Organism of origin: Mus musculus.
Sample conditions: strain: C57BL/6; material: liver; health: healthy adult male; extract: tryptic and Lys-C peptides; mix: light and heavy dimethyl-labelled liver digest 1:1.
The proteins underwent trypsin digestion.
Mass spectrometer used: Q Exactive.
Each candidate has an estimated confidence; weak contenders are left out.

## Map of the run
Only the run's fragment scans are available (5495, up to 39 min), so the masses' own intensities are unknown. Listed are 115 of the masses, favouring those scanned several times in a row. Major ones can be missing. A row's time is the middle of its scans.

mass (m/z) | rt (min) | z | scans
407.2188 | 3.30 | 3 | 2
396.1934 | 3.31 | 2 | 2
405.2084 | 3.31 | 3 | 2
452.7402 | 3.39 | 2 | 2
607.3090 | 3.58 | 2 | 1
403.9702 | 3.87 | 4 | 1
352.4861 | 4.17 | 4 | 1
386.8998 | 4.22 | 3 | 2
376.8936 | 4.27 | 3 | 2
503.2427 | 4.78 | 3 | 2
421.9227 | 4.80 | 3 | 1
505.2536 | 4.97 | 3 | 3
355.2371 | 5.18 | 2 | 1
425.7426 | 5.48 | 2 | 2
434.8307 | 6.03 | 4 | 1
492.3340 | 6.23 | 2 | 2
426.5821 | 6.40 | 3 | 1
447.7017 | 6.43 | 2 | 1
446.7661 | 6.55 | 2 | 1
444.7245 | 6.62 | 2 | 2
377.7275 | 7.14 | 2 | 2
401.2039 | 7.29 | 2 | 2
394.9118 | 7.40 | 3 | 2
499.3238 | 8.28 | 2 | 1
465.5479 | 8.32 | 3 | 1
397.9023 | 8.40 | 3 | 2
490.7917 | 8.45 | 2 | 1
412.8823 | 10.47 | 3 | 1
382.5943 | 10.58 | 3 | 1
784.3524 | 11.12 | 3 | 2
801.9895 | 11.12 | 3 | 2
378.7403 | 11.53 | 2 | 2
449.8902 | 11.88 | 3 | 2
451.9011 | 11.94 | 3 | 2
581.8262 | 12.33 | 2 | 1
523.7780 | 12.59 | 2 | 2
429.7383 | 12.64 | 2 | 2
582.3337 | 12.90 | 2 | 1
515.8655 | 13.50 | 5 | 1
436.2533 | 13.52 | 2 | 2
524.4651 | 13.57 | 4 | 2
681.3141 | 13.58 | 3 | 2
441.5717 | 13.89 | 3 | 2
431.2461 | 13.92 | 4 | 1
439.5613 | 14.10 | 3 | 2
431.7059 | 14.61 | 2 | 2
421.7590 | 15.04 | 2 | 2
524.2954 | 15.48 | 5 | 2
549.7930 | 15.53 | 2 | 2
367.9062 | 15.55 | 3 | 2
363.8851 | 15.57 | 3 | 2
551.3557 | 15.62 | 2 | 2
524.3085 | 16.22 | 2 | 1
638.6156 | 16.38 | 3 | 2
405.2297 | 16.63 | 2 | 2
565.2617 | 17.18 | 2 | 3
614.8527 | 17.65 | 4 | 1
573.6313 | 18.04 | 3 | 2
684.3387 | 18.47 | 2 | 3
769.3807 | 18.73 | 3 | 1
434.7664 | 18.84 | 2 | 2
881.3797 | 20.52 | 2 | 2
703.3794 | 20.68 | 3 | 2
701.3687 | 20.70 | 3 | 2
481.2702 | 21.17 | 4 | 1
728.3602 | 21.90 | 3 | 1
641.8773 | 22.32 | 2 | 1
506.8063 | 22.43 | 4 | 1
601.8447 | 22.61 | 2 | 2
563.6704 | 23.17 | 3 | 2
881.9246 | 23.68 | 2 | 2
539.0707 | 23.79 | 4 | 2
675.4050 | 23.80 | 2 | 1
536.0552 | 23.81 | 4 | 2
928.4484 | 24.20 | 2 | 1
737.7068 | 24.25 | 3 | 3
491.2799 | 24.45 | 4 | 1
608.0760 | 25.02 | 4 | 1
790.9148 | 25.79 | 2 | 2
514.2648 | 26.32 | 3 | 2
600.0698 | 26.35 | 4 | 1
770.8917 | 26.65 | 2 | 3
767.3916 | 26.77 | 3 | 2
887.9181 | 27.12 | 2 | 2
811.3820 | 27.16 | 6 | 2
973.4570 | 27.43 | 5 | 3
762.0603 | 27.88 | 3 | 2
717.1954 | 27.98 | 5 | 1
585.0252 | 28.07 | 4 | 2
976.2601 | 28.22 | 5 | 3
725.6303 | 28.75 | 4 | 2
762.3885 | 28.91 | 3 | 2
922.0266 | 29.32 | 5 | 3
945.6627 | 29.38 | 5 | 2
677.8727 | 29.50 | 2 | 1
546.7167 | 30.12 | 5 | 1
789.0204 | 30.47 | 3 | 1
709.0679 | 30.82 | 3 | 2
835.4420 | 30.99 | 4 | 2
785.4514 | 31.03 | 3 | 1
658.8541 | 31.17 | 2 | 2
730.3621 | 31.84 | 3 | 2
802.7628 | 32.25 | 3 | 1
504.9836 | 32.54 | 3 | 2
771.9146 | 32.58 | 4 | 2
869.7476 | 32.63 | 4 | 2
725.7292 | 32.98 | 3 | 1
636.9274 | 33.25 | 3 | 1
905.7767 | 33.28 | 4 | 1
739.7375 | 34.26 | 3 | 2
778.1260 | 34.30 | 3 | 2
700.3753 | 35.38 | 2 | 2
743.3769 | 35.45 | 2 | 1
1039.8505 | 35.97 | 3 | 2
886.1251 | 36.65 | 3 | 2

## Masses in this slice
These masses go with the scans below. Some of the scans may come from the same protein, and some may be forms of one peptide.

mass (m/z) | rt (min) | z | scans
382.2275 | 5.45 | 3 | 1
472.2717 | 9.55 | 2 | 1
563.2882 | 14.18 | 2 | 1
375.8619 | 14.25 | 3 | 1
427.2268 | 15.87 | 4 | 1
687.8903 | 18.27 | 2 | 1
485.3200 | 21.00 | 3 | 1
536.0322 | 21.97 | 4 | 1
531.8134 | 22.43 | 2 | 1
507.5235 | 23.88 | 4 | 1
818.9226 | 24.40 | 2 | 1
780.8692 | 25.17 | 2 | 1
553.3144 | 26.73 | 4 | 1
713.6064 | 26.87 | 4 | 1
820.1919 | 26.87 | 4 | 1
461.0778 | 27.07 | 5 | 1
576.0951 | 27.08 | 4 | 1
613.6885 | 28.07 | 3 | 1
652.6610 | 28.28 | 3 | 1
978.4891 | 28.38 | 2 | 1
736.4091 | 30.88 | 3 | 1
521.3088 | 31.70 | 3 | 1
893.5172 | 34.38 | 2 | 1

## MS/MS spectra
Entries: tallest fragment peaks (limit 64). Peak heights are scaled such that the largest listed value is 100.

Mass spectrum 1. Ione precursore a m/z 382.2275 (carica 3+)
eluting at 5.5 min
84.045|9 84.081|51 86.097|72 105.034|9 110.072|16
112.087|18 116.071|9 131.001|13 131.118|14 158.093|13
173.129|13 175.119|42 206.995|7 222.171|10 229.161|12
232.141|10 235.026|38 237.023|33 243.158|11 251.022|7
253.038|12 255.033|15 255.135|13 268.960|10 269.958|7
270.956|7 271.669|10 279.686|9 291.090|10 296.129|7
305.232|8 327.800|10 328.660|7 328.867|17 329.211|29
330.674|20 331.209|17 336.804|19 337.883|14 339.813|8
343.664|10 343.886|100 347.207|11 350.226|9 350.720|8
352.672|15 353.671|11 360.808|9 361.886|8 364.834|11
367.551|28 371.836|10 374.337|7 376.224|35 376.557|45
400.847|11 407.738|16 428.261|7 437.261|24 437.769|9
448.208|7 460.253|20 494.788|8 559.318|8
Plausible peptides:
* DK[+28.0313]GK[+28.0313]TVEVGR | probable, 90%
Source protein: Eukaryotic peptide chain release factor GTP-binding subunit ERF3A (Gspt1, Q8R050) (or a close relative)
Explained peaks:
175.12  y1
232.14  y2
331.21  y3
460.25  y4
559.32  y5
437.26  y8^2+
343.89  y9^3+
243.16  b4^2+
407.74  b7^2+
158.09  y1-NH3
255.14  b2-NH3
376.22  p-H2O^3+
84.05  immonium E-H2O
112.09  immonium R-NH3
376.56  p-H2O^3+ 13C

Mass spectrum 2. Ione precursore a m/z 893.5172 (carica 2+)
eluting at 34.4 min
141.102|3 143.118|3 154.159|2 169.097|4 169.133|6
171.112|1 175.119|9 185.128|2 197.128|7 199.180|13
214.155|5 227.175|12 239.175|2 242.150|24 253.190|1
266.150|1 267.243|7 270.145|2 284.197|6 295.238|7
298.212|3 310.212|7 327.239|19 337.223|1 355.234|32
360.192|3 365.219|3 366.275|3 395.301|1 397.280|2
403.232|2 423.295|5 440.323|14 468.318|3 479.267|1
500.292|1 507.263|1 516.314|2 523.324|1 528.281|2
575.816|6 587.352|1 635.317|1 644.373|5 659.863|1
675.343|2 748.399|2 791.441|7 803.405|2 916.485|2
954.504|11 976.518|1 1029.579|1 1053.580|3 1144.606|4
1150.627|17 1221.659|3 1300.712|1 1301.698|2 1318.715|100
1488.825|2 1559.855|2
Plausible peptides:
* LLAGIPAPVYFGALIDR | confident, 99%
Source protein: Solute carrier organic anion transporter family member 1A1 (Slco1a1, Q9QXZ6)
Explained peaks:
175.12  y1
403.23  y3
516.31  y4
587.35  y5
644.37  y6
791.44  y7
954.50  y8
1053.58  y9
1150.63  y10
575.82  y10^2+
1221.66  y11
1318.72  y12
659.86  y12^2+
1488.83  y14
1559.86  y15
227.18  b2
298.21  b3
355.23  b4
468.32  b5
1300.71  y12-H2O
1301.70  y12-NH3
337.22  b4-H2O
199.18  a2
327.24  a4
440.32  a5
141.10  int(PA-CO)
143.12  int(GI-CO)
169.10  int(PA)
169.13  int(PV-CO)
171.11  int(GI)
185.13  int(LA)
197.13  int(PV)
242.15  int(LAG)
266.15  int(PAP)
360.19  int(PVY)
365.22  int(PAPV)
507.26  int(PVYF)
528.28  int(PAPVY)
635.32  int(PVYFGA)

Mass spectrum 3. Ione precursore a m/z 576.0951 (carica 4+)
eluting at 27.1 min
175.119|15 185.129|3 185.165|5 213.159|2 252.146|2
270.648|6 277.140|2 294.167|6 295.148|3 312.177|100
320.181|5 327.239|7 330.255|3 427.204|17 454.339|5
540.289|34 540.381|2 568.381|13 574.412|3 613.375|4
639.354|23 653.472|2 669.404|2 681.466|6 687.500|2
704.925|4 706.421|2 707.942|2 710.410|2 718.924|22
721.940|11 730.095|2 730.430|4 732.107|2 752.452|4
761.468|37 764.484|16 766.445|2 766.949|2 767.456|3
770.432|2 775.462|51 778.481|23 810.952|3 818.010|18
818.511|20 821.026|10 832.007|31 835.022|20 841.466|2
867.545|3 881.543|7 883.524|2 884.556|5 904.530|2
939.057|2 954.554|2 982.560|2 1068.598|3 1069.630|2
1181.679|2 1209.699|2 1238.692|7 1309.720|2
Plausible peptides:
* LALK[+28.0313]NIASMVRPGGLLVIDHR | probable, 85%
Source protein: Glycine N-methyltransferase (Gnmt, Q9QXF8)
Explained peaks:
175.12  y1
312.18  y2
427.20  y3
540.29  y4
270.65  y4^2+
639.35  y5
320.18  y5^2+
810.95  y15^2+
706.42  y19^3+
730.10  y20^3+
185.13  b2
454.34  b4
568.38  b5
681.47  b6
613.38  b11^2+
718.92  b14^2+
775.46  b15^2+
832.01  b16^2+
881.54  b17^2+
294.17  y2-H2O
295.15  y2-NH3
904.53  y8-H2O
710.41  b14-NH3^2+
766.95  b15-NH3^2+
653.47  a6
185.17  int(LV-CO)
213.16  int(LV)
730.43  y20^3+ 13C
767.46  b15-NH3^2+ 13C

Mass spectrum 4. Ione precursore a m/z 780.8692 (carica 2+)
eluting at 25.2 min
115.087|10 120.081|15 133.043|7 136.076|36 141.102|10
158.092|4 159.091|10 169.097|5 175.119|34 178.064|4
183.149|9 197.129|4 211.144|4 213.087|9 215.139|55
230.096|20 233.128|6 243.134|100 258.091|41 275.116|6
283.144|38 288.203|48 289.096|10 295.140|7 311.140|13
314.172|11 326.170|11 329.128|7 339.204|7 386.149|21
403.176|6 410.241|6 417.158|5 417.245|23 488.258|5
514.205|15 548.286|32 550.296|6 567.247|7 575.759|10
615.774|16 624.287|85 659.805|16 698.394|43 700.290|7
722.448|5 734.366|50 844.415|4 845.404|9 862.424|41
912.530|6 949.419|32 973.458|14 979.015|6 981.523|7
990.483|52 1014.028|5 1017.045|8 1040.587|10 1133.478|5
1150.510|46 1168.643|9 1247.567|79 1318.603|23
Plausible peptides:
* LEAPC[+57.0215]QQWMELR | confident, 99%
Source protein: 5-hydroxyisourate hydrolase (Urah, Q9CRB3)
Explained peaks:
175.12  y1
288.20  y2
417.25  y3
548.29  y4
734.37  y5
862.42  y6
990.48  y7
1150.51  y8
575.76  y8^2+
1247.57  y9
624.29  y9^2+
1318.60  y10
659.81  y10^2+
243.13  b2
314.17  b3
158.09  y1-NH3
844.42  y6-H2O
845.40  y6-NH3
973.46  y7-NH3
1133.48  y8-NH3
567.25  y8-NH3^2+
615.77  y9-NH3^2+
215.14  a2
141.10  int(AP-CO)
169.10  int(AP)
230.10  int(PC[+57.0215]-CO)
258.09  int(PC[+57.0215])
289.10  int(C[+57.0215]Q)
329.13  int(APC[+57.0215])
386.15  int(PC[+57.0215]Q)
417.16  int(C[+57.0215]QQ)
514.21  int(PC[+57.0215]QQ)
700.29  int(PC[+57.0215]QQW)
133.04  immonium C(cam)
159.09  immonium W

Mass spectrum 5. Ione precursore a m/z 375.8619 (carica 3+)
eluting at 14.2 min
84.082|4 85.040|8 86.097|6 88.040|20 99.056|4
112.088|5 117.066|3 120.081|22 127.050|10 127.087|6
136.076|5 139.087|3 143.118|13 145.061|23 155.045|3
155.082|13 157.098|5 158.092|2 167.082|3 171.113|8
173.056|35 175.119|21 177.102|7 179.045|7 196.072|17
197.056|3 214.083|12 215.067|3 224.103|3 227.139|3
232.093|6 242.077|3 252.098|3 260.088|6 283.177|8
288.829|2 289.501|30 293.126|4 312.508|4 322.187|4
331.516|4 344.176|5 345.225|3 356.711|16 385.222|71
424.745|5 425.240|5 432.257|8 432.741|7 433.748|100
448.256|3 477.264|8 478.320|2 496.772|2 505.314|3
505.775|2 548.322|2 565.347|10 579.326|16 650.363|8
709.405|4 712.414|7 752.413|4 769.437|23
Plausible peptides:
* DGSPGFSK[+28.0313]FR | probable, 90%
Source protein: Glycine N-methyltransferase (Gnmt, Q9QXF8)
Explained peaks:
175.12  y1
322.19  y2
565.35  y4
283.18  y4^2+
712.41  y5
356.71  y5^2+
769.44  y6
385.22  y6^2+
433.75  y7^2+
289.50  y7^3+
477.26  y8^2+
505.78  y9^2+
173.06  b2
260.09  b3
158.09  y1-NH3
548.32  y4-NH3
752.41  y6-NH3
424.75  y7-H2O^2+
425.24  y7-NH3^2+
496.77  y9-H2O^2+
155.05  b2-H2O
242.08  b3-H2O
88.04  a1
145.06  a2
232.09  a3
127.09  int(PG-CO)
155.08  int(PG)
448.26  int(GFSK[+28.0313])
112.09  immonium R-NH3
120.08  immonium F

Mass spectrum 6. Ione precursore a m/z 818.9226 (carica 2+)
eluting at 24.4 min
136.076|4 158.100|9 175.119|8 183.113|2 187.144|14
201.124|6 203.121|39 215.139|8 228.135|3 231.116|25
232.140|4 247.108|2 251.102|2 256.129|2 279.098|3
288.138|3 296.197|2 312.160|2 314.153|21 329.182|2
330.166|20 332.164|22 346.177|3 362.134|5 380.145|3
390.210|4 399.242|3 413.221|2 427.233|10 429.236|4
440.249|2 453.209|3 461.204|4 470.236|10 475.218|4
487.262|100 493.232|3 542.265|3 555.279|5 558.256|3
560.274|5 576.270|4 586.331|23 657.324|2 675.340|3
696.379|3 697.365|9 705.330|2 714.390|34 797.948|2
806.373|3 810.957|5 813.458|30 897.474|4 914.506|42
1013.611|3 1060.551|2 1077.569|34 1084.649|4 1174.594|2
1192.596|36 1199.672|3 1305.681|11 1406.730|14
Plausible peptides:
* MVTLDYTVQVPGTGR | confident, 99%
Source protein: Glycine N-methyltransferase (Gnmt, Q9QXF8)
Explained peaks:
175.12  y1
232.14  y2
390.21  y4
487.26  y5
586.33  y6
714.39  y7
813.46  y8
914.51  y9
1077.57  y10
1192.60  y11
1305.68  y12
1406.73  y13
231.12  b2
332.16  b3
560.27  b5
470.24  y5-NH3
696.38  y7-H2O
697.37  y7-NH3
897.47  y9-NH3
1060.55  y10-NH3
1174.59  y11-H2O
314.15  b3-H2O
427.23  b4-H2O
542.27  b5-H2O
705.33  b6-H2O
806.37  b7-H2O
203.12  a2
183.11  int(VT-H2O)
187.14  int(TL-CO)
201.12  int(VT)
215.14  int(TL)
228.14  int(VQ)
251.10  int(DY-CO)
256.13  int(PGT)
279.10  int(DY)
329.18  int(TVQ)
330.17  int(TLD)
362.13  int(DYT-H2O)
380.15  int(DYT)
429.24  int(VTLD)
493.23  int(TLDY)
136.08  immonium Y

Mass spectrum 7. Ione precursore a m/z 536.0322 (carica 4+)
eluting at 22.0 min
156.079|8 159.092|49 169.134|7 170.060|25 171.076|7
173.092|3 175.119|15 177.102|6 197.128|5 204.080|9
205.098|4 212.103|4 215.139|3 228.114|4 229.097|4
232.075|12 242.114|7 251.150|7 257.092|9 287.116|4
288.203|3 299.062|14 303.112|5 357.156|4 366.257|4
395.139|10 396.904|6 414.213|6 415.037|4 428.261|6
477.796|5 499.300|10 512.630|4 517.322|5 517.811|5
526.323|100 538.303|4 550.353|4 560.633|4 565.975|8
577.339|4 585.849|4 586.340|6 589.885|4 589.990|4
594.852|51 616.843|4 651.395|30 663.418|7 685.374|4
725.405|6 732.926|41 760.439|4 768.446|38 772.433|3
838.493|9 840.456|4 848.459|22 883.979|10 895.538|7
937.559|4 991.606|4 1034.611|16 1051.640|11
Plausible peptides:
* WSTAC[+57.0215]AYLHPVLSRPNLR | confident, 99%
Source protein: Choline dehydrogenase, mitochondrial (Chdh, Q8BJ64)
Explained peaks:
175.12  y1
288.20  y2
499.30  y4
428.26  y7^2+
477.80  y8^2+
1051.64  y9
526.32  y9^2+
594.85  y10^2+
396.90  y10^3+
651.40  y11^2+
732.93  y12^2+
768.45  y13^2+
512.63  y13^3+
848.46  y14^2+
565.98  y14^3+
883.98  y15^2+
725.41  y6-NH3
838.49  y7-NH3
937.56  y8-NH3
1034.61  y9-NH3
517.32  y9-H2O^2+
517.81  y9-NH3^2+
585.85  y10-H2O^2+
586.34  y10-NH3^2+
357.16  b3-H2O
169.13  int(PV-CO)
173.09  int(TA)
197.13  int(PV)
204.08  int(AC[+57.0215]-CO)
212.10  int(PN)
232.08  int(AC[+57.0215])
251.15  int(LH)
303.11  int(AC[+57.0215]A)
395.14  int(C[+57.0215]AY)
414.21  int(YLH)
159.09  immonium W

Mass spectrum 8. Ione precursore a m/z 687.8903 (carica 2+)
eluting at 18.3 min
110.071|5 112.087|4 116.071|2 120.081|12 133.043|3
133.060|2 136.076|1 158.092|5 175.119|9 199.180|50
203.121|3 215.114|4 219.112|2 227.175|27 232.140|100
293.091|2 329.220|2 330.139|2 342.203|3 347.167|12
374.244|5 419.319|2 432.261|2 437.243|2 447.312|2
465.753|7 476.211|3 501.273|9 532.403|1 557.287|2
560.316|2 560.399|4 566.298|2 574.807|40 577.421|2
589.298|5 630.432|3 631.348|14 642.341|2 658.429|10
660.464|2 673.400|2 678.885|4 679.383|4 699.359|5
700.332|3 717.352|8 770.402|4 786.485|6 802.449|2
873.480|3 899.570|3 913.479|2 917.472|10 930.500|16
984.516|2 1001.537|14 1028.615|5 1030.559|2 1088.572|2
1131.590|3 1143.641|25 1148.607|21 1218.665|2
Plausible peptides:
* LIFAGK[+28.0313]QLEDGR | probable, 90%
Source protein: Ubiquitin-ribosomal protein eS31 fusion protein (Rps27a, P62983) (or a close relative)
Explained peaks:
175.12  y1
232.14  y2
347.17  y3
476.21  y4
589.30  y5
717.35  y6
873.48  y7
437.24  y7^2+
930.50  y8
465.75  y8^2+
1001.54  y9
501.27  y9^2+
1148.61  y10
574.81  y10^2+
631.35  y11^2+
227.18  b2
374.24  b3
658.43  b6
786.49  b7
899.57  b8
1028.62  b9
1143.64  b10
158.09  y1-NH3
215.11  y2-NH3
330.14  y3-NH3
700.33  y6-NH3
913.48  y8-NH3
984.52  y9-NH3
1131.59  y10-NH3
566.30  y10-NH3^2+
199.18  a2
630.43  a6
678.89  p-H2O^2+
679.38  p-NH3^2+
219.11  int(FA)
432.26  int(FAGK[+28.0313])
112.09  immonium R-NH3
120.08  immonium F

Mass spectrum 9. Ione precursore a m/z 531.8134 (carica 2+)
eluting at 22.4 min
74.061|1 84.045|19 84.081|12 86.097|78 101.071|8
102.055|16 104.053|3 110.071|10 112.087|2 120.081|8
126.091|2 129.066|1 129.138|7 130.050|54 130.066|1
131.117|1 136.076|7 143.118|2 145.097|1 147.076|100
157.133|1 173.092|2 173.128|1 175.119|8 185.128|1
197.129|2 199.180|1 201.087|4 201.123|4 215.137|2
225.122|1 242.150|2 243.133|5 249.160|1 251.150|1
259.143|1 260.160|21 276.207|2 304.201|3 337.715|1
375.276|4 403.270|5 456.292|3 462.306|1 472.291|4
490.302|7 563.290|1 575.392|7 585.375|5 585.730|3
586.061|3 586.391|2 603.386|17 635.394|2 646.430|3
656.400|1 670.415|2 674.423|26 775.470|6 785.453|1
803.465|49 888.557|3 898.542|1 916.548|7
Plausible peptides:
* K[+28.0313]FVSLAELQ | probable, 85%
Source protein: Epoxide hydrolase 1 (Ephx1, Q9D379)
Explained peaks:
147.08  y1
260.16  y2
304.20  b2
403.27  b3
490.30  b4
603.39  b5
674.42  b6
337.72  b6^2+
803.47  b7
916.55  b8
129.07  y1-H2O
130.05  y1-NH3
242.15  y2-H2O
243.13  y2-NH3
472.29  b4-H2O
585.38  b5-H2O
785.45  b7-H2O
898.54  b8-H2O
129.14  a1
276.21  a2
375.28  a3
462.31  a4
575.39  a5
646.43  a6
775.47  a7
888.56  a8
157.13  int(LA-CO)
173.09  int(AE-CO)
173.13  int(SL-CO)
185.13  int(LA)
201.09  int(AE)
201.12  int(SL)
84.05  immonium E-H2O
86.10  immonium L/I
101.07  immonium Q
102.06  immonium E
120.08  immonium F

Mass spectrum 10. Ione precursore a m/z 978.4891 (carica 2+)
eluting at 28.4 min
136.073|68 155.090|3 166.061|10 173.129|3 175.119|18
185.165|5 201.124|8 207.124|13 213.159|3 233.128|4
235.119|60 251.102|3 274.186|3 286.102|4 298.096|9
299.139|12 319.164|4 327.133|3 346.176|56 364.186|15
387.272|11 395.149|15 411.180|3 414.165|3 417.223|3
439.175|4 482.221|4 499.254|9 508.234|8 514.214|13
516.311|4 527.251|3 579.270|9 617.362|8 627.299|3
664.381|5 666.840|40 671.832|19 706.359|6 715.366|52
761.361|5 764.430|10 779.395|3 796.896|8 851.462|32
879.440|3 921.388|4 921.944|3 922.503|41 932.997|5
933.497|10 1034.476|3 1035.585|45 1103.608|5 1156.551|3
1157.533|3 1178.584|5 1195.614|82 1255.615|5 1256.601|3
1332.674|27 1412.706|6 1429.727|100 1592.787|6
Plausible peptides:
* LSYYPHC[+57.0215]LASFTELVR | confident, 99%
Source protein: Glycine N-methyltransferase (Gnmt, Q9QXF8)
Explained peaks:
175.12  y1
274.19  y2
387.27  y3
516.31  y4
617.36  y5
764.43  y6
851.46  y7
922.50  y8
1035.59  y9
1195.61  y10
1332.67  y11
666.84  y11^2+
1429.73  y12
715.37  y12^2+
1592.79  y13
796.90  y13^2+
921.94  y15^2+
201.12  b2
364.19  b3
527.25  b4
761.36  b6
921.39  b7
1034.48  b8
1178.58  y10-NH3
1412.71  y12-NH3
706.36  y12-H2O^2+
346.18  b3-H2O
173.13  a2
499.25  a4
185.17  int(LV-CO)
207.12  int(PH-CO)
213.16  int(LV)
235.12  int(PH)
251.10  int(SY)
298.10  int(HC[+57.0215])
299.14  int(YY-CO)
327.13  int(YY)
395.15  int(PHC[+57.0215])
411.18  int(HC[+57.0215]L)
414.17  int(SYY)
482.22  int(HC[+57.0215]LA)
508.23  int(PHC[+57.0215]L)
579.27  int(PHC[+57.0215]LA)
136.07  immonium Y

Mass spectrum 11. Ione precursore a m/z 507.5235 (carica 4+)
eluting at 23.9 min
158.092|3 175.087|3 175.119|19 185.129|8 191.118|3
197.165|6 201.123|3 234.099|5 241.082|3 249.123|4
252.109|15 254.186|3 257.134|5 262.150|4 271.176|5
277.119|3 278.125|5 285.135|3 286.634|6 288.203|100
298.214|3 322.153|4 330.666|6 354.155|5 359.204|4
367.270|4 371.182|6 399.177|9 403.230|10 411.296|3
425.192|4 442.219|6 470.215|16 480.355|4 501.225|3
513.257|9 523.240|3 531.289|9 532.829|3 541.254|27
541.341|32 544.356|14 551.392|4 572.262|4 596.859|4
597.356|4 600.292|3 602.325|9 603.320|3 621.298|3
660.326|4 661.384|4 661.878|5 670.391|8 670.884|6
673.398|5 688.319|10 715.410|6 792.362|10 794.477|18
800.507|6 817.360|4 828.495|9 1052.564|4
Plausible peptides:
* GGHFAAFEEPK[+28.0313]LLAQDIR | probable, 90%
Source protein: Epoxide hydrolase 1 (Ephx1, Q9D379)
Explained peaks:
175.12  y1
288.20  y2
403.23  y3
531.29  y4
602.33  y5
715.41  y6
828.50  y7
541.34  y9^2+
252.11  b3
399.18  b4
470.22  b5
541.25  b6
688.32  b7
817.36  b8
600.29  b11^2+
158.09  y1-NH3
271.18  y2-NH3
532.83  y9-NH3^2+
596.86  y10-H2O^2+
234.10  b3-H2O
523.24  b6-H2O
371.18  a4
442.22  a5
513.26  a6
660.33  a7
185.13  int(LA)
249.12  int(FE-CO)
254.19  int(PK[+28.0313])
277.12  int(FE)
285.14  int(HF)
298.21  int(LLA)
367.27  int(PK[+28.0313]L)
480.36  int(PK[+28.0313]LL)
551.39  int(PK[+28.0313]LLA)
597.36  y10-H2O^2+ 13C

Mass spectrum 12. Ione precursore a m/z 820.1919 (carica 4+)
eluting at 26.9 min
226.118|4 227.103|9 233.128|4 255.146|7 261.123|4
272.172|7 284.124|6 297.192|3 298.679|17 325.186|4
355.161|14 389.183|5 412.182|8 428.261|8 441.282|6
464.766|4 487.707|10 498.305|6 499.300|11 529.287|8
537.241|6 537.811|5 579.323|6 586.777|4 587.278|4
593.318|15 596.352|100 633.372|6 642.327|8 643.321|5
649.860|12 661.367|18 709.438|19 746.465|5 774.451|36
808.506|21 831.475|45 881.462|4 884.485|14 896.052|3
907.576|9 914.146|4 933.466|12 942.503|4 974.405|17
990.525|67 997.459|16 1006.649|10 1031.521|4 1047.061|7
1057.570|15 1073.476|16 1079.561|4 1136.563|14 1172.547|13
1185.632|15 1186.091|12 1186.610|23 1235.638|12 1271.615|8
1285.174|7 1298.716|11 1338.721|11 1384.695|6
Plausible peptides:
* ANVK[+28.0313]GYLGPEQLPDC[+57.0215]LK[+28.0313]GC[+57.0215]DVVVIPAGVPR | probable, 85%
Source protein: Malate dehydrogenase, mitochondrial (Mdh2, P08249)
Explained peaks:
272.17  y2
428.26  y4
499.30  y5
596.35  y6
298.68  y6^2+
709.44  y7
808.51  y8
907.58  y9
1006.65  y10
1338.72  y13
884.49  y16^2+
990.53  y18^2+
1047.06  y19^2+
441.28  b4
498.31  b5
661.37  b6
774.45  b7
831.48  b8
464.77  b9^2+
1057.57  b10
529.29  b10^2+
1185.63  b11
593.32  b11^2+
1298.72  b12
649.86  b12^2+
1136.56  b20^2+
1186.09  b21^2+
1235.64  b22^2+
1285.17  b23^2+
255.15  y2-NH3
579.32  y6-NH3
633.37  a6
226.12  int(PAG)
227.10  int(PE)
284.12  int(GPE)
325.19  int(PAGV)
355.16  int(PEQ)
412.18  int(GPEQ)
642.33  int(PDC[+57.0215]LK[+28.0313])

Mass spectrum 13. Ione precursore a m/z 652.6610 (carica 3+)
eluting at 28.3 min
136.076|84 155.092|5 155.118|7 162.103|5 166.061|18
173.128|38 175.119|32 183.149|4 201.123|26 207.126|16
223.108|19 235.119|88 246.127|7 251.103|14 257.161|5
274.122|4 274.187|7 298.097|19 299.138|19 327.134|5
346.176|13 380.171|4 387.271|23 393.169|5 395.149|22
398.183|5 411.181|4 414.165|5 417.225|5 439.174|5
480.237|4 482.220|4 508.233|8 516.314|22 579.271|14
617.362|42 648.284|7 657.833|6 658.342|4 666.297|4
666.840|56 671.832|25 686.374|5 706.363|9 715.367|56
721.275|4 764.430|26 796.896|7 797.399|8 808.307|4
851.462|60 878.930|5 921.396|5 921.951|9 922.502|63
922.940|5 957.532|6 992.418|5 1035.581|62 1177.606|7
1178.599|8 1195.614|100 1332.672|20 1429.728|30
The same neutral mass as scan 10, in a different charge state and at about the same time. Shared peaks include that scan's y9, y10, y11, y11^2+, y12, y12^2+, y13^2+ and y15^2+.
Plausible peptides:
* LSYYPHC[+57.0215]LASFTELVR | confident, 99%
Source protein: Glycine N-methyltransferase (Gnmt, Q9QXF8)
Explained peaks:
175.12  y1
274.19  y2
387.27  y3
516.31  y4
617.36  y5
764.43  y6
851.46  y7
922.50  y8
1035.58  y9
1195.61  y10
1332.67  y11
666.84  y11^2+
1429.73  y12
715.37  y12^2+
796.90  y13^2+
921.95  y15^2+
201.12  b2
921.40  b7
257.16  y2-NH3
417.23  y7-H2O^2+
1177.61  y10-H2O
657.83  y11-H2O^2+
706.36  y12-H2O^2+
346.18  b3-H2O
173.13  a2
223.11  int(SY-CO)
235.12  int(PH)
246.13  int(C[+57.0215]L-CO)
251.10  int(SY)
274.12  int(C[+57.0215]L)
298.10  int(HC[+57.0215])
299.14  int(YY-CO)
327.13  int(YY)
395.15  int(PHC[+57.0215])
398.18  int(YPH)
411.18  int(HC[+57.0215]L)
414.17  int(SYY)
482.22  int(HC[+57.0215]LA)
508.23  int(PHC[+57.0215]L)
579.27  int(PHC[+57.0215]LA)
136.08  immonium Y
797.40  y13^2+ 13C

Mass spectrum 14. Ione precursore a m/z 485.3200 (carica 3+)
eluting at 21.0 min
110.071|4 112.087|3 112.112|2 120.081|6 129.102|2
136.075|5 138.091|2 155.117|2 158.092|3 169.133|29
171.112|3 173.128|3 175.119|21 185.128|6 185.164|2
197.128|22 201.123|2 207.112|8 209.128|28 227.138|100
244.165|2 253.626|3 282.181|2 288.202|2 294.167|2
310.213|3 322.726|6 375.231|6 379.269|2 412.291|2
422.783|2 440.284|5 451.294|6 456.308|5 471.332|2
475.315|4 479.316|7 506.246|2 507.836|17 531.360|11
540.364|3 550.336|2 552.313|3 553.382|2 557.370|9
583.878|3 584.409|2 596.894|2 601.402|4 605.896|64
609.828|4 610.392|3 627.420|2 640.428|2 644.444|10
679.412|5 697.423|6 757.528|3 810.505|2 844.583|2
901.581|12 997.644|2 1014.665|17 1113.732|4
Plausible peptides:
* SK[+28.0313]PVLGSIIK[+28.0313]SLR | probable, 90%
Source protein: Phenylalanine-4-hydroxylase (Pah, P16331)
Explained peaks:
175.12  y1
288.20  y2
375.23  y3
531.36  y4
644.44  y5
322.73  y5^2+
757.53  y6
379.27  y6^2+
422.78  y7^2+
901.58  y8
451.29  y8^2+
1014.67  y9
507.84  y9^2+
1113.73  y10
557.37  y10^2+
605.90  y11^2+
456.31  y12^3+
244.17  b2
171.11  b3^2+
440.28  b4
610.39  b6
697.42  b7
810.51  b8
540.36  b10^2+
583.88  b11^2+
158.09  y1-NH3
627.42  y5-NH3
997.64  y9-NH3
596.89  y11-H2O^2+
227.14  b2-NH3
679.41  b7-H2O
412.29  a4
479.32  p-H2O^3+
169.13  int(PV-CO)
173.13  int(SI-CO)
197.13  int(PV)
201.12  int(SI)
310.21  int(PVL)
112.09  immonium R-NH3

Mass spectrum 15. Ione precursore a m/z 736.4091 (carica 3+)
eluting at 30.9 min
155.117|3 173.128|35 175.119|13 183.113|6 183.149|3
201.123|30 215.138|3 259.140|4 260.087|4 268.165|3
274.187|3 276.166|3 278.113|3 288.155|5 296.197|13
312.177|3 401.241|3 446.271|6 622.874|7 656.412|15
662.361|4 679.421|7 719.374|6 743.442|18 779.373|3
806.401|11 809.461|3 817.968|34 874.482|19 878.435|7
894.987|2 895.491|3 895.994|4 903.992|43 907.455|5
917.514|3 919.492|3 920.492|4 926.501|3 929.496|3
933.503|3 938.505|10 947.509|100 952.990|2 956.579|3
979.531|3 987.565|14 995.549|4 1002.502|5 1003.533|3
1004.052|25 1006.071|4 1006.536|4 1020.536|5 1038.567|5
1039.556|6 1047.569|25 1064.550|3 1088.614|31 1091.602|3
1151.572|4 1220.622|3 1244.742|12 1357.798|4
Plausible peptides:
* LSISGDYNLK[+28.0313]TLMSPLGITR | probable, 90%
Source protein: Alpha-1-antitrypsin 1-2 (Serpina1b, P22599)
Explained peaks:
175.12  y1
276.17  y2
446.27  y4
656.41  y6
743.44  y7
874.48  y8
987.57  y9
1088.61  y10
1244.74  y11
622.87  y11^2+
679.42  y12^2+
817.97  y14^2+
903.99  y16^2+
947.51  y17^2+
1004.05  y18^2+
1047.57  y19^2+
201.12  b2
401.24  b4
259.14  y2-NH3
809.46  y14-NH3^2+
894.99  y16-H2O^2+
938.51  y17-H2O^2+
1038.57  y19-H2O^2+
183.11  b2-H2O
296.20  b3-H2O
173.13  a2
215.14  int(TL)
260.09  int(SGD)
268.17  int(PLG)
278.11  int(YN)
288.16  int(SIS)
895.49  y16-H2O^2+ 13C
895.99  y16-H2O^2+ 13C2

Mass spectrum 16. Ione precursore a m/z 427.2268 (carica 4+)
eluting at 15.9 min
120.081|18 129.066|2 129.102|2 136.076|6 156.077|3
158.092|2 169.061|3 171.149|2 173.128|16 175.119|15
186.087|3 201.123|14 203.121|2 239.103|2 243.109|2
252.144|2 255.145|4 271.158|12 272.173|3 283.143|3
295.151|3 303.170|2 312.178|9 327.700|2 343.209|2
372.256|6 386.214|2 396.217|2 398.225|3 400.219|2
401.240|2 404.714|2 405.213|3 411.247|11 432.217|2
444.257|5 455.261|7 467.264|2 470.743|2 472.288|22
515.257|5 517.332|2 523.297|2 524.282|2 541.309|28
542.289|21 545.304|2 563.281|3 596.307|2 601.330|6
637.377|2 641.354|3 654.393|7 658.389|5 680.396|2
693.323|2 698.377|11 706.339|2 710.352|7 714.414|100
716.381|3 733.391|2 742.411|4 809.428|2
Plausible peptides:
* FYK[+28.0313]ENLGQGVMVHR | probable, 85%
Source protein: Epoxide hydrolase 1 (Ephx1, Q9D379)
Explained peaks:
175.12  y1
312.18  y2
411.25  y3
542.29  y4
641.35  y5
698.38  y6
467.26  b3
596.31  b4
710.35  b5
158.09  y1-NH3
295.15  y2-NH3
693.32  b5-NH3
432.22  b7-NH3^2+
283.14  a2
243.11  int(GQG)
400.22  int(K[+28.0313]EN)
563.28  int(YK[+28.0313]EN)
120.08  immonium F
136.08  immonium Y

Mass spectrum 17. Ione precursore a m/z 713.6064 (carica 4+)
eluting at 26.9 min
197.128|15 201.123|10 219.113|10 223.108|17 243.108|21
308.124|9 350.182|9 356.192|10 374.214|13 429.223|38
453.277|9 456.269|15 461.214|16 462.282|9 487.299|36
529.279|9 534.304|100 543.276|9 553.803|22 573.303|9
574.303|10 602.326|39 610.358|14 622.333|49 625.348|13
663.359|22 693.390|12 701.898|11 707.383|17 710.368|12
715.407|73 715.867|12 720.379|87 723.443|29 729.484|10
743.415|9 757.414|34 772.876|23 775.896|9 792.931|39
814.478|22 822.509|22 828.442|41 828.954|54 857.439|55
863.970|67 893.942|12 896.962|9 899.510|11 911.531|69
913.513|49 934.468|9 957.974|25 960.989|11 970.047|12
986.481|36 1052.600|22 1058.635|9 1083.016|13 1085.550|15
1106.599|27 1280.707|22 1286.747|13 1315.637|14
Plausible peptides:
* FANQILSYGAELDADHPGFK[+28.0313]DPVYR | unlikely, 35%
Source protein: Phenylalanine-4-hydroxylase (Pah, P16331), if the peptide is right
Explained peaks:
534.30  y4
1106.60  y9
553.80  y9^2+
622.33  y10^2+
772.88  y13^2+
893.94  y15^2+
957.97  y17^2+
1083.02  y19^2+
219.11  b2
461.21  b4
574.30  b5

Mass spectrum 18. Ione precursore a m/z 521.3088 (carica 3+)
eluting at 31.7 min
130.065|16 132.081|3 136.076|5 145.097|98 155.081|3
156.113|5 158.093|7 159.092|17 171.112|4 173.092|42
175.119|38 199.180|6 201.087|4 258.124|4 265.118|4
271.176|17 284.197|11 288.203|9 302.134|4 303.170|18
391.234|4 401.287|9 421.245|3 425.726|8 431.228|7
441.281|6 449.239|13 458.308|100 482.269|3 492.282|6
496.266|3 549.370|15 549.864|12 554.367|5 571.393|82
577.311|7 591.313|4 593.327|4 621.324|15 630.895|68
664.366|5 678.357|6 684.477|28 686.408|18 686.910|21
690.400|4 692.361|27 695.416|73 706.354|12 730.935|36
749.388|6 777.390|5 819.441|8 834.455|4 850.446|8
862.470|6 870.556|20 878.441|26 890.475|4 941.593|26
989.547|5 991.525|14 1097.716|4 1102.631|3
Plausible peptides:
* TAEYK[+28.0313]AWLLGLLR | probable, 90%
Source protein: Glycine N-methyltransferase (Gnmt, Q9QXF8)
Explained peaks:
175.12  y1
288.20  y2
401.29  y3
458.31  y4
571.39  y5
684.48  y6
870.56  y7
941.59  y8
1097.72  y9
630.90  y10^2+
695.42  y11^2+
730.94  y12^2+
173.09  b2
302.13  b3
621.32  b5
692.36  b6
878.44  b7
991.53  b8
496.27  b8^2+
158.09  y1-NH3
271.18  y2-NH3
441.28  y4-NH3
554.37  y5-NH3
686.41  y11-H2O^2+
155.08  b2-H2O
145.10  a2
593.33  a5
664.37  a6
850.45  a7
171.11  int(LG)
201.09  int(AE)
258.12  int(AW)
284.20  int(LLG)
391.23  int(YK[+28.0313]A)
431.23  int(EYK[+28.0313]-H2O)
449.24  int(EYK[+28.0313])
577.31  int(YK[+28.0313]AW)
136.08  immonium Y
159.09  immonium W
686.91  y11-H2O^2+ 13C

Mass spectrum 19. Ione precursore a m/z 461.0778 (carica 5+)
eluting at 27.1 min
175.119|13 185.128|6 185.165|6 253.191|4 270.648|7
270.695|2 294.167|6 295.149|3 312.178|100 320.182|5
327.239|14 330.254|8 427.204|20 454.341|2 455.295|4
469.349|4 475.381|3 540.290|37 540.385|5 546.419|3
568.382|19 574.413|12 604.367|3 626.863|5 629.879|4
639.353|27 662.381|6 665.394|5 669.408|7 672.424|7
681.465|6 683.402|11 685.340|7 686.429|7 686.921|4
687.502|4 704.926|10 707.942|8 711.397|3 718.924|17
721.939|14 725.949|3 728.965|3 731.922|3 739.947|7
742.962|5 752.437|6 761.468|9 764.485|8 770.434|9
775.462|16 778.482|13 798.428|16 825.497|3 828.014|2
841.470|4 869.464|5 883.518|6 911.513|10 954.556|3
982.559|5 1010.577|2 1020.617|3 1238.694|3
Same neutral mass as scan 3, at another charge and at about the same time. The peaks in common include that scan's b15^2+, y1, y2, y3, y4, y4^2+, y5 and y5^2+.
Plausible peptides:
* LALK[+28.0313]NIASMVRPGGLLVIDHR | probable, 85%
Source protein: Glycine N-methyltransferase (Gnmt, Q9QXF8)
Explained peaks:
175.12  y1
312.18  y2
427.20  y3
540.29  y4
270.65  y4^2+
639.35  y5
320.18  y5^2+
752.44  y6
731.92  y13^2+
185.13  b2
454.34  b4
568.38  b5
681.47  b6
718.92  b14^2+
775.46  b15^2+
294.17  y2-H2O
295.15  y2-NH3
604.37  b11-H2O^2+
540.39  a5
455.30  int(ALK[+28.0313]N)

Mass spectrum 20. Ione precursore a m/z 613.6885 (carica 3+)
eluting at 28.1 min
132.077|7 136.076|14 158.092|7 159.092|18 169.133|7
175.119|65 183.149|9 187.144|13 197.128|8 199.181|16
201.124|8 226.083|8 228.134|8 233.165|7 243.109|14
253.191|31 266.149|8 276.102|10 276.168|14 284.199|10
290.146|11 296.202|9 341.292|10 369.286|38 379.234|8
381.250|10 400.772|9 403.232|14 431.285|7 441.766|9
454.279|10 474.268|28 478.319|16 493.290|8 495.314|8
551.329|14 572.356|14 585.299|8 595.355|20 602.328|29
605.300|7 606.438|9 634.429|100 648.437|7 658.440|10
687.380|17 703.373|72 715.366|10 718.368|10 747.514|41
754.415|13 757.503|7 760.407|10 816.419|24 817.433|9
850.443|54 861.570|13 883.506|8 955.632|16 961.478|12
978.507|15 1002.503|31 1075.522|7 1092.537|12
Plausible peptides:
* LK[+28.0313]VPPAINQFTQALDR | probable, 85%
Source protein: Large ribosomal subunit protein eL8 (Rpl7a, P12970)
Explained peaks:
175.12  y1
290.15  y2
403.23  y3
474.27  y4
602.33  y5
703.37  y6
850.44  y7
978.51  y8
1092.54  y9
369.29  b3
634.43  b6
747.51  b7
431.29  b8^2+
495.31  b9^2+
158.09  y1-NH3
585.30  y5-NH3
961.48  y8-NH3
1075.52  y9-NH3
253.19  b2-NH3
341.29  a3
606.44  a6
169.13  int(VP-CO)
197.13  int(VP)
228.13  int(IN)
243.11  int(NQ)
266.15  int(PPA)
379.23  int(PPAI)

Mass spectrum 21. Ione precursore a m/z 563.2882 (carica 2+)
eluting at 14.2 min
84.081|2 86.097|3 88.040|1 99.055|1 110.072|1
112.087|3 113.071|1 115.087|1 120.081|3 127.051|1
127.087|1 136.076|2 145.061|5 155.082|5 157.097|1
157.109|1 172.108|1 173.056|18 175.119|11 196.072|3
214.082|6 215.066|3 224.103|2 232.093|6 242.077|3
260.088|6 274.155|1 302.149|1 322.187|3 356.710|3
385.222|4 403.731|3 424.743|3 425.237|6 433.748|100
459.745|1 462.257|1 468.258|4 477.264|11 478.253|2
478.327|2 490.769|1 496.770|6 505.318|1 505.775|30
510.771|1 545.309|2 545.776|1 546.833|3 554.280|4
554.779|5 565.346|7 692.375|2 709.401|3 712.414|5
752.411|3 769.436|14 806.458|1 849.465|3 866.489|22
Same neutral mass as scan 5, in a different charge state and at about the same time. Shared peaks include that scan's y4, y5, y5^2+, y6, y6^2+, y7^2+, y8^2+ and y9^2+.
Plausible peptides:
* DGSPGFSK[+28.0313]FR | probable, 90%
Source protein: Glycine N-methyltransferase (Gnmt, Q9QXF8)
Explained peaks:
175.12  y1
322.19  y2
565.35  y4
712.41  y5
356.71  y5^2+
769.44  y6
385.22  y6^2+
866.49  y7
433.75  y7^2+
477.26  y8^2+
505.78  y9^2+
173.06  b2
260.09  b3
157.11  y1-H2O
752.41  y6-NH3
849.47  y7-NH3
424.74  y7-H2O^2+
425.24  y7-NH3^2+
468.26  y8-H2O^2+
496.77  y9-H2O^2+
242.08  b3-H2O
88.04  a1
145.06  a2
232.09  a3
554.28  p-H2O^2+
554.78  p-NH3^2+
127.09  int(PG-CO)
155.08  int(PG)
302.15  int(PGF)
545.31  int(PGFSK[+28.0313])
692.38  int(PGFSK[+28.0313]F)
112.09  immonium R-NH3
120.08  immonium F

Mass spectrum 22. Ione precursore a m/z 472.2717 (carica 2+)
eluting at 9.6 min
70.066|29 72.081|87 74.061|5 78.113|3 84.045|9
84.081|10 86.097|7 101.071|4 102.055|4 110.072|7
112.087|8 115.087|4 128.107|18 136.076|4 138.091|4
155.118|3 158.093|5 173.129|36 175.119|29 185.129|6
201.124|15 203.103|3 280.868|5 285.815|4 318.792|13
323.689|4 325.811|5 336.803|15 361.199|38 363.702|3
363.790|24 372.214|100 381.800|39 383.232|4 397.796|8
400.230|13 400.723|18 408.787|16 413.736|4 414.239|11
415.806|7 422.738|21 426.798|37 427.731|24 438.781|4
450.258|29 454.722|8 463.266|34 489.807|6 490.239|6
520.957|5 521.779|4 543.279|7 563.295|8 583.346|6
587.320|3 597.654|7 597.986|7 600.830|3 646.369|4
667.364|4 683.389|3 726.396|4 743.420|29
Plausible peptides:
* VTPK[+28.0313]EWR | probable, 90%
Source protein: Cytochrome c oxidase subunit 7B, mitochondrial (Cox7b, P56393)
Explained peaks:
175.12  y1
361.20  y2
490.24  y3
646.37  y4
323.69  y4^2+
743.42  y5
372.21  y5^2+
422.74  y6^2+
201.12  b2
583.35  b5
158.09  y1-NH3
726.40  y5-NH3
363.70  y5-NH3^2+
413.74  y6-H2O^2+
173.13  a2
463.27  p-H2O^2+
383.23  int(PK[+28.0313]E)
70.07  immonium P
72.08  immonium V
74.06  immonium T
84.05  immonium E-H2O
102.06  immonium E
112.09  immonium R-NH3

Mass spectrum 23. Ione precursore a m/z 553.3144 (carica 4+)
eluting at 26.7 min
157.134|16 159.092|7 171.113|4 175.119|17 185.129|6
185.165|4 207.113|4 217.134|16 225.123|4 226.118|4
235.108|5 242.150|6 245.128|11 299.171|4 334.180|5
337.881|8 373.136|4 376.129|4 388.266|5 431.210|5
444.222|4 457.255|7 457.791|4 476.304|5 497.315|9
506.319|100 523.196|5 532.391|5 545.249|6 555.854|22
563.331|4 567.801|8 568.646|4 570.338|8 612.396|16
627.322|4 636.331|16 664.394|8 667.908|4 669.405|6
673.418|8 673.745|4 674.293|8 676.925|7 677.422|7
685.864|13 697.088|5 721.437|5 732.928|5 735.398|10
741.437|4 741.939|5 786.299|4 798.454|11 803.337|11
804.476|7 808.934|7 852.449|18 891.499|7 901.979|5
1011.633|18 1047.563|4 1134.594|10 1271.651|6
Plausible peptides:
* ALPFWNEEIVPQIK[+28.0313]EGK[+28.0313]R | probable, 85%
Source protein: Phosphoglycerate mutase 1 (Pgam1, Q9DBJ1)
Explained peaks:
175.12  y1
388.27  y3
457.79  y7^2+
1011.63  y8
506.32  y8^2+
337.88  y8^3+
555.85  y9^2+
612.40  y10^2+
741.44  y12^2+
798.45  y13^2+
891.50  y14^2+
185.13  b2
497.32  y8-H2O^2+
667.91  y11-H2O^2+
732.93  y12-NH3^2+
157.13  a2
217.13  int(PF-CO)
226.12  int(PQ)
242.15  int(QI)
245.13  int(PF)
373.14  int(NEE)
431.21  int(PFW)
545.25  int(PFWN)
674.29  int(PFWNE)
803.34  int(PFWNEE)
159.09  immonium W
741.94  y12^2+ 13C

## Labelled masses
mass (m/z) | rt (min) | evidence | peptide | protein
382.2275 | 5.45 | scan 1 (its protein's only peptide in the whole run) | DK[+28.0313]GK[+28.0313]TVEVGR | Gspt1 (or a close relative) (rests on one peptide)
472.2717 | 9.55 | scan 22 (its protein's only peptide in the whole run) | VTPK[+28.0313]EWR | Cox7b (rests on one peptide)
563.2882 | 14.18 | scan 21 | DGSPGFSK[+28.0313]FR | Gnmt
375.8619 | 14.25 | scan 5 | DGSPGFSK[+28.0313]FR | Gnmt
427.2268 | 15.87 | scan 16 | FYK[+28.0313]ENLGQGVMVHR | Ephx1
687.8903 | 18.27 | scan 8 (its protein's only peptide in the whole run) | LIFAGK[+28.0313]QLEDGR | Rps27a (or a close relative) (rests on one peptide)
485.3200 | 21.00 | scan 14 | SK[+28.0313]PVLGSIIK[+28.0313]SLR | Pah
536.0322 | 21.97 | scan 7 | WSTAC[+57.0215]AYLHPVLSRPNLR | Chdh
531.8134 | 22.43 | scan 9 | K[+28.0313]FVSLAELQ | Ephx1
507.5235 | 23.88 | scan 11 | GGHFAAFEEPK[+28.0313]LLAQDIR | Ephx1
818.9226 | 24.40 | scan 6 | MVTLDYTVQVPGTGR | Gnmt
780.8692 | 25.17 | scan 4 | LEAPC[+57.0215]QQWMELR | Urah
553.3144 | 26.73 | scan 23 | ALPFWNEEIVPQIK[+28.0313]EGK[+28.0313]R | Pgam1
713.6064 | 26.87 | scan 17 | FANQILSYGAELDADHPGFK[+28.0313]DPVYR (only a guess) | Pah, if the peptide is right
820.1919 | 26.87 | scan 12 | ANVK[+28.0313]GYLGPEQLPDC[+57.0215]LK[+28.0313]GC[+57.0215]DVVVIPAGVPR | Mdh2
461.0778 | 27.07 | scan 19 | LALK[+28.0313]NIASMVRPGGLLVIDHR | Gnmt
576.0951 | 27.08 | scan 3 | LALK[+28.0313]NIASMVRPGGLLVIDHR | Gnmt
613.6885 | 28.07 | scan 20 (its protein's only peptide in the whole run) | LK[+28.0313]VPPAINQFTQALDR | Rpl7a (rests on one peptide)
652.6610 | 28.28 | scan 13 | LSYYPHC[+57.0215]LASFTELVR | Gnmt
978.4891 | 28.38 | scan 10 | LSYYPHC[+57.0215]LASFTELVR | Gnmt
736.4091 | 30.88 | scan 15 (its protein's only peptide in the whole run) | LSISGDYNLK[+28.0313]TLMSPLGITR | Serpina1b (rests on one peptide)
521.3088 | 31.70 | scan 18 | TAEYK[+28.0313]AWLLGLLR | Gnmt
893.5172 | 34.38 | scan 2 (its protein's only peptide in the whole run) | LLAGIPAPVYFGALIDR | Slco1a1 (rests on one peptide)

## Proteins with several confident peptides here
- Scans 3, 5, 6, 10, 13, 18, 19 and 21: 5 peptides of Glycine N-methyltransferase (Gnmt, Q9QXF8). These scans cover residues 42-54, 156-176 and 216-256 of its 293 residues.
- Scans 9, 11 and 16: 3 peptides of Epoxide hydrolase 1 (Ephx1, Q9D379). These scans cover residues 373-386 and 429-455 of its 455 residues.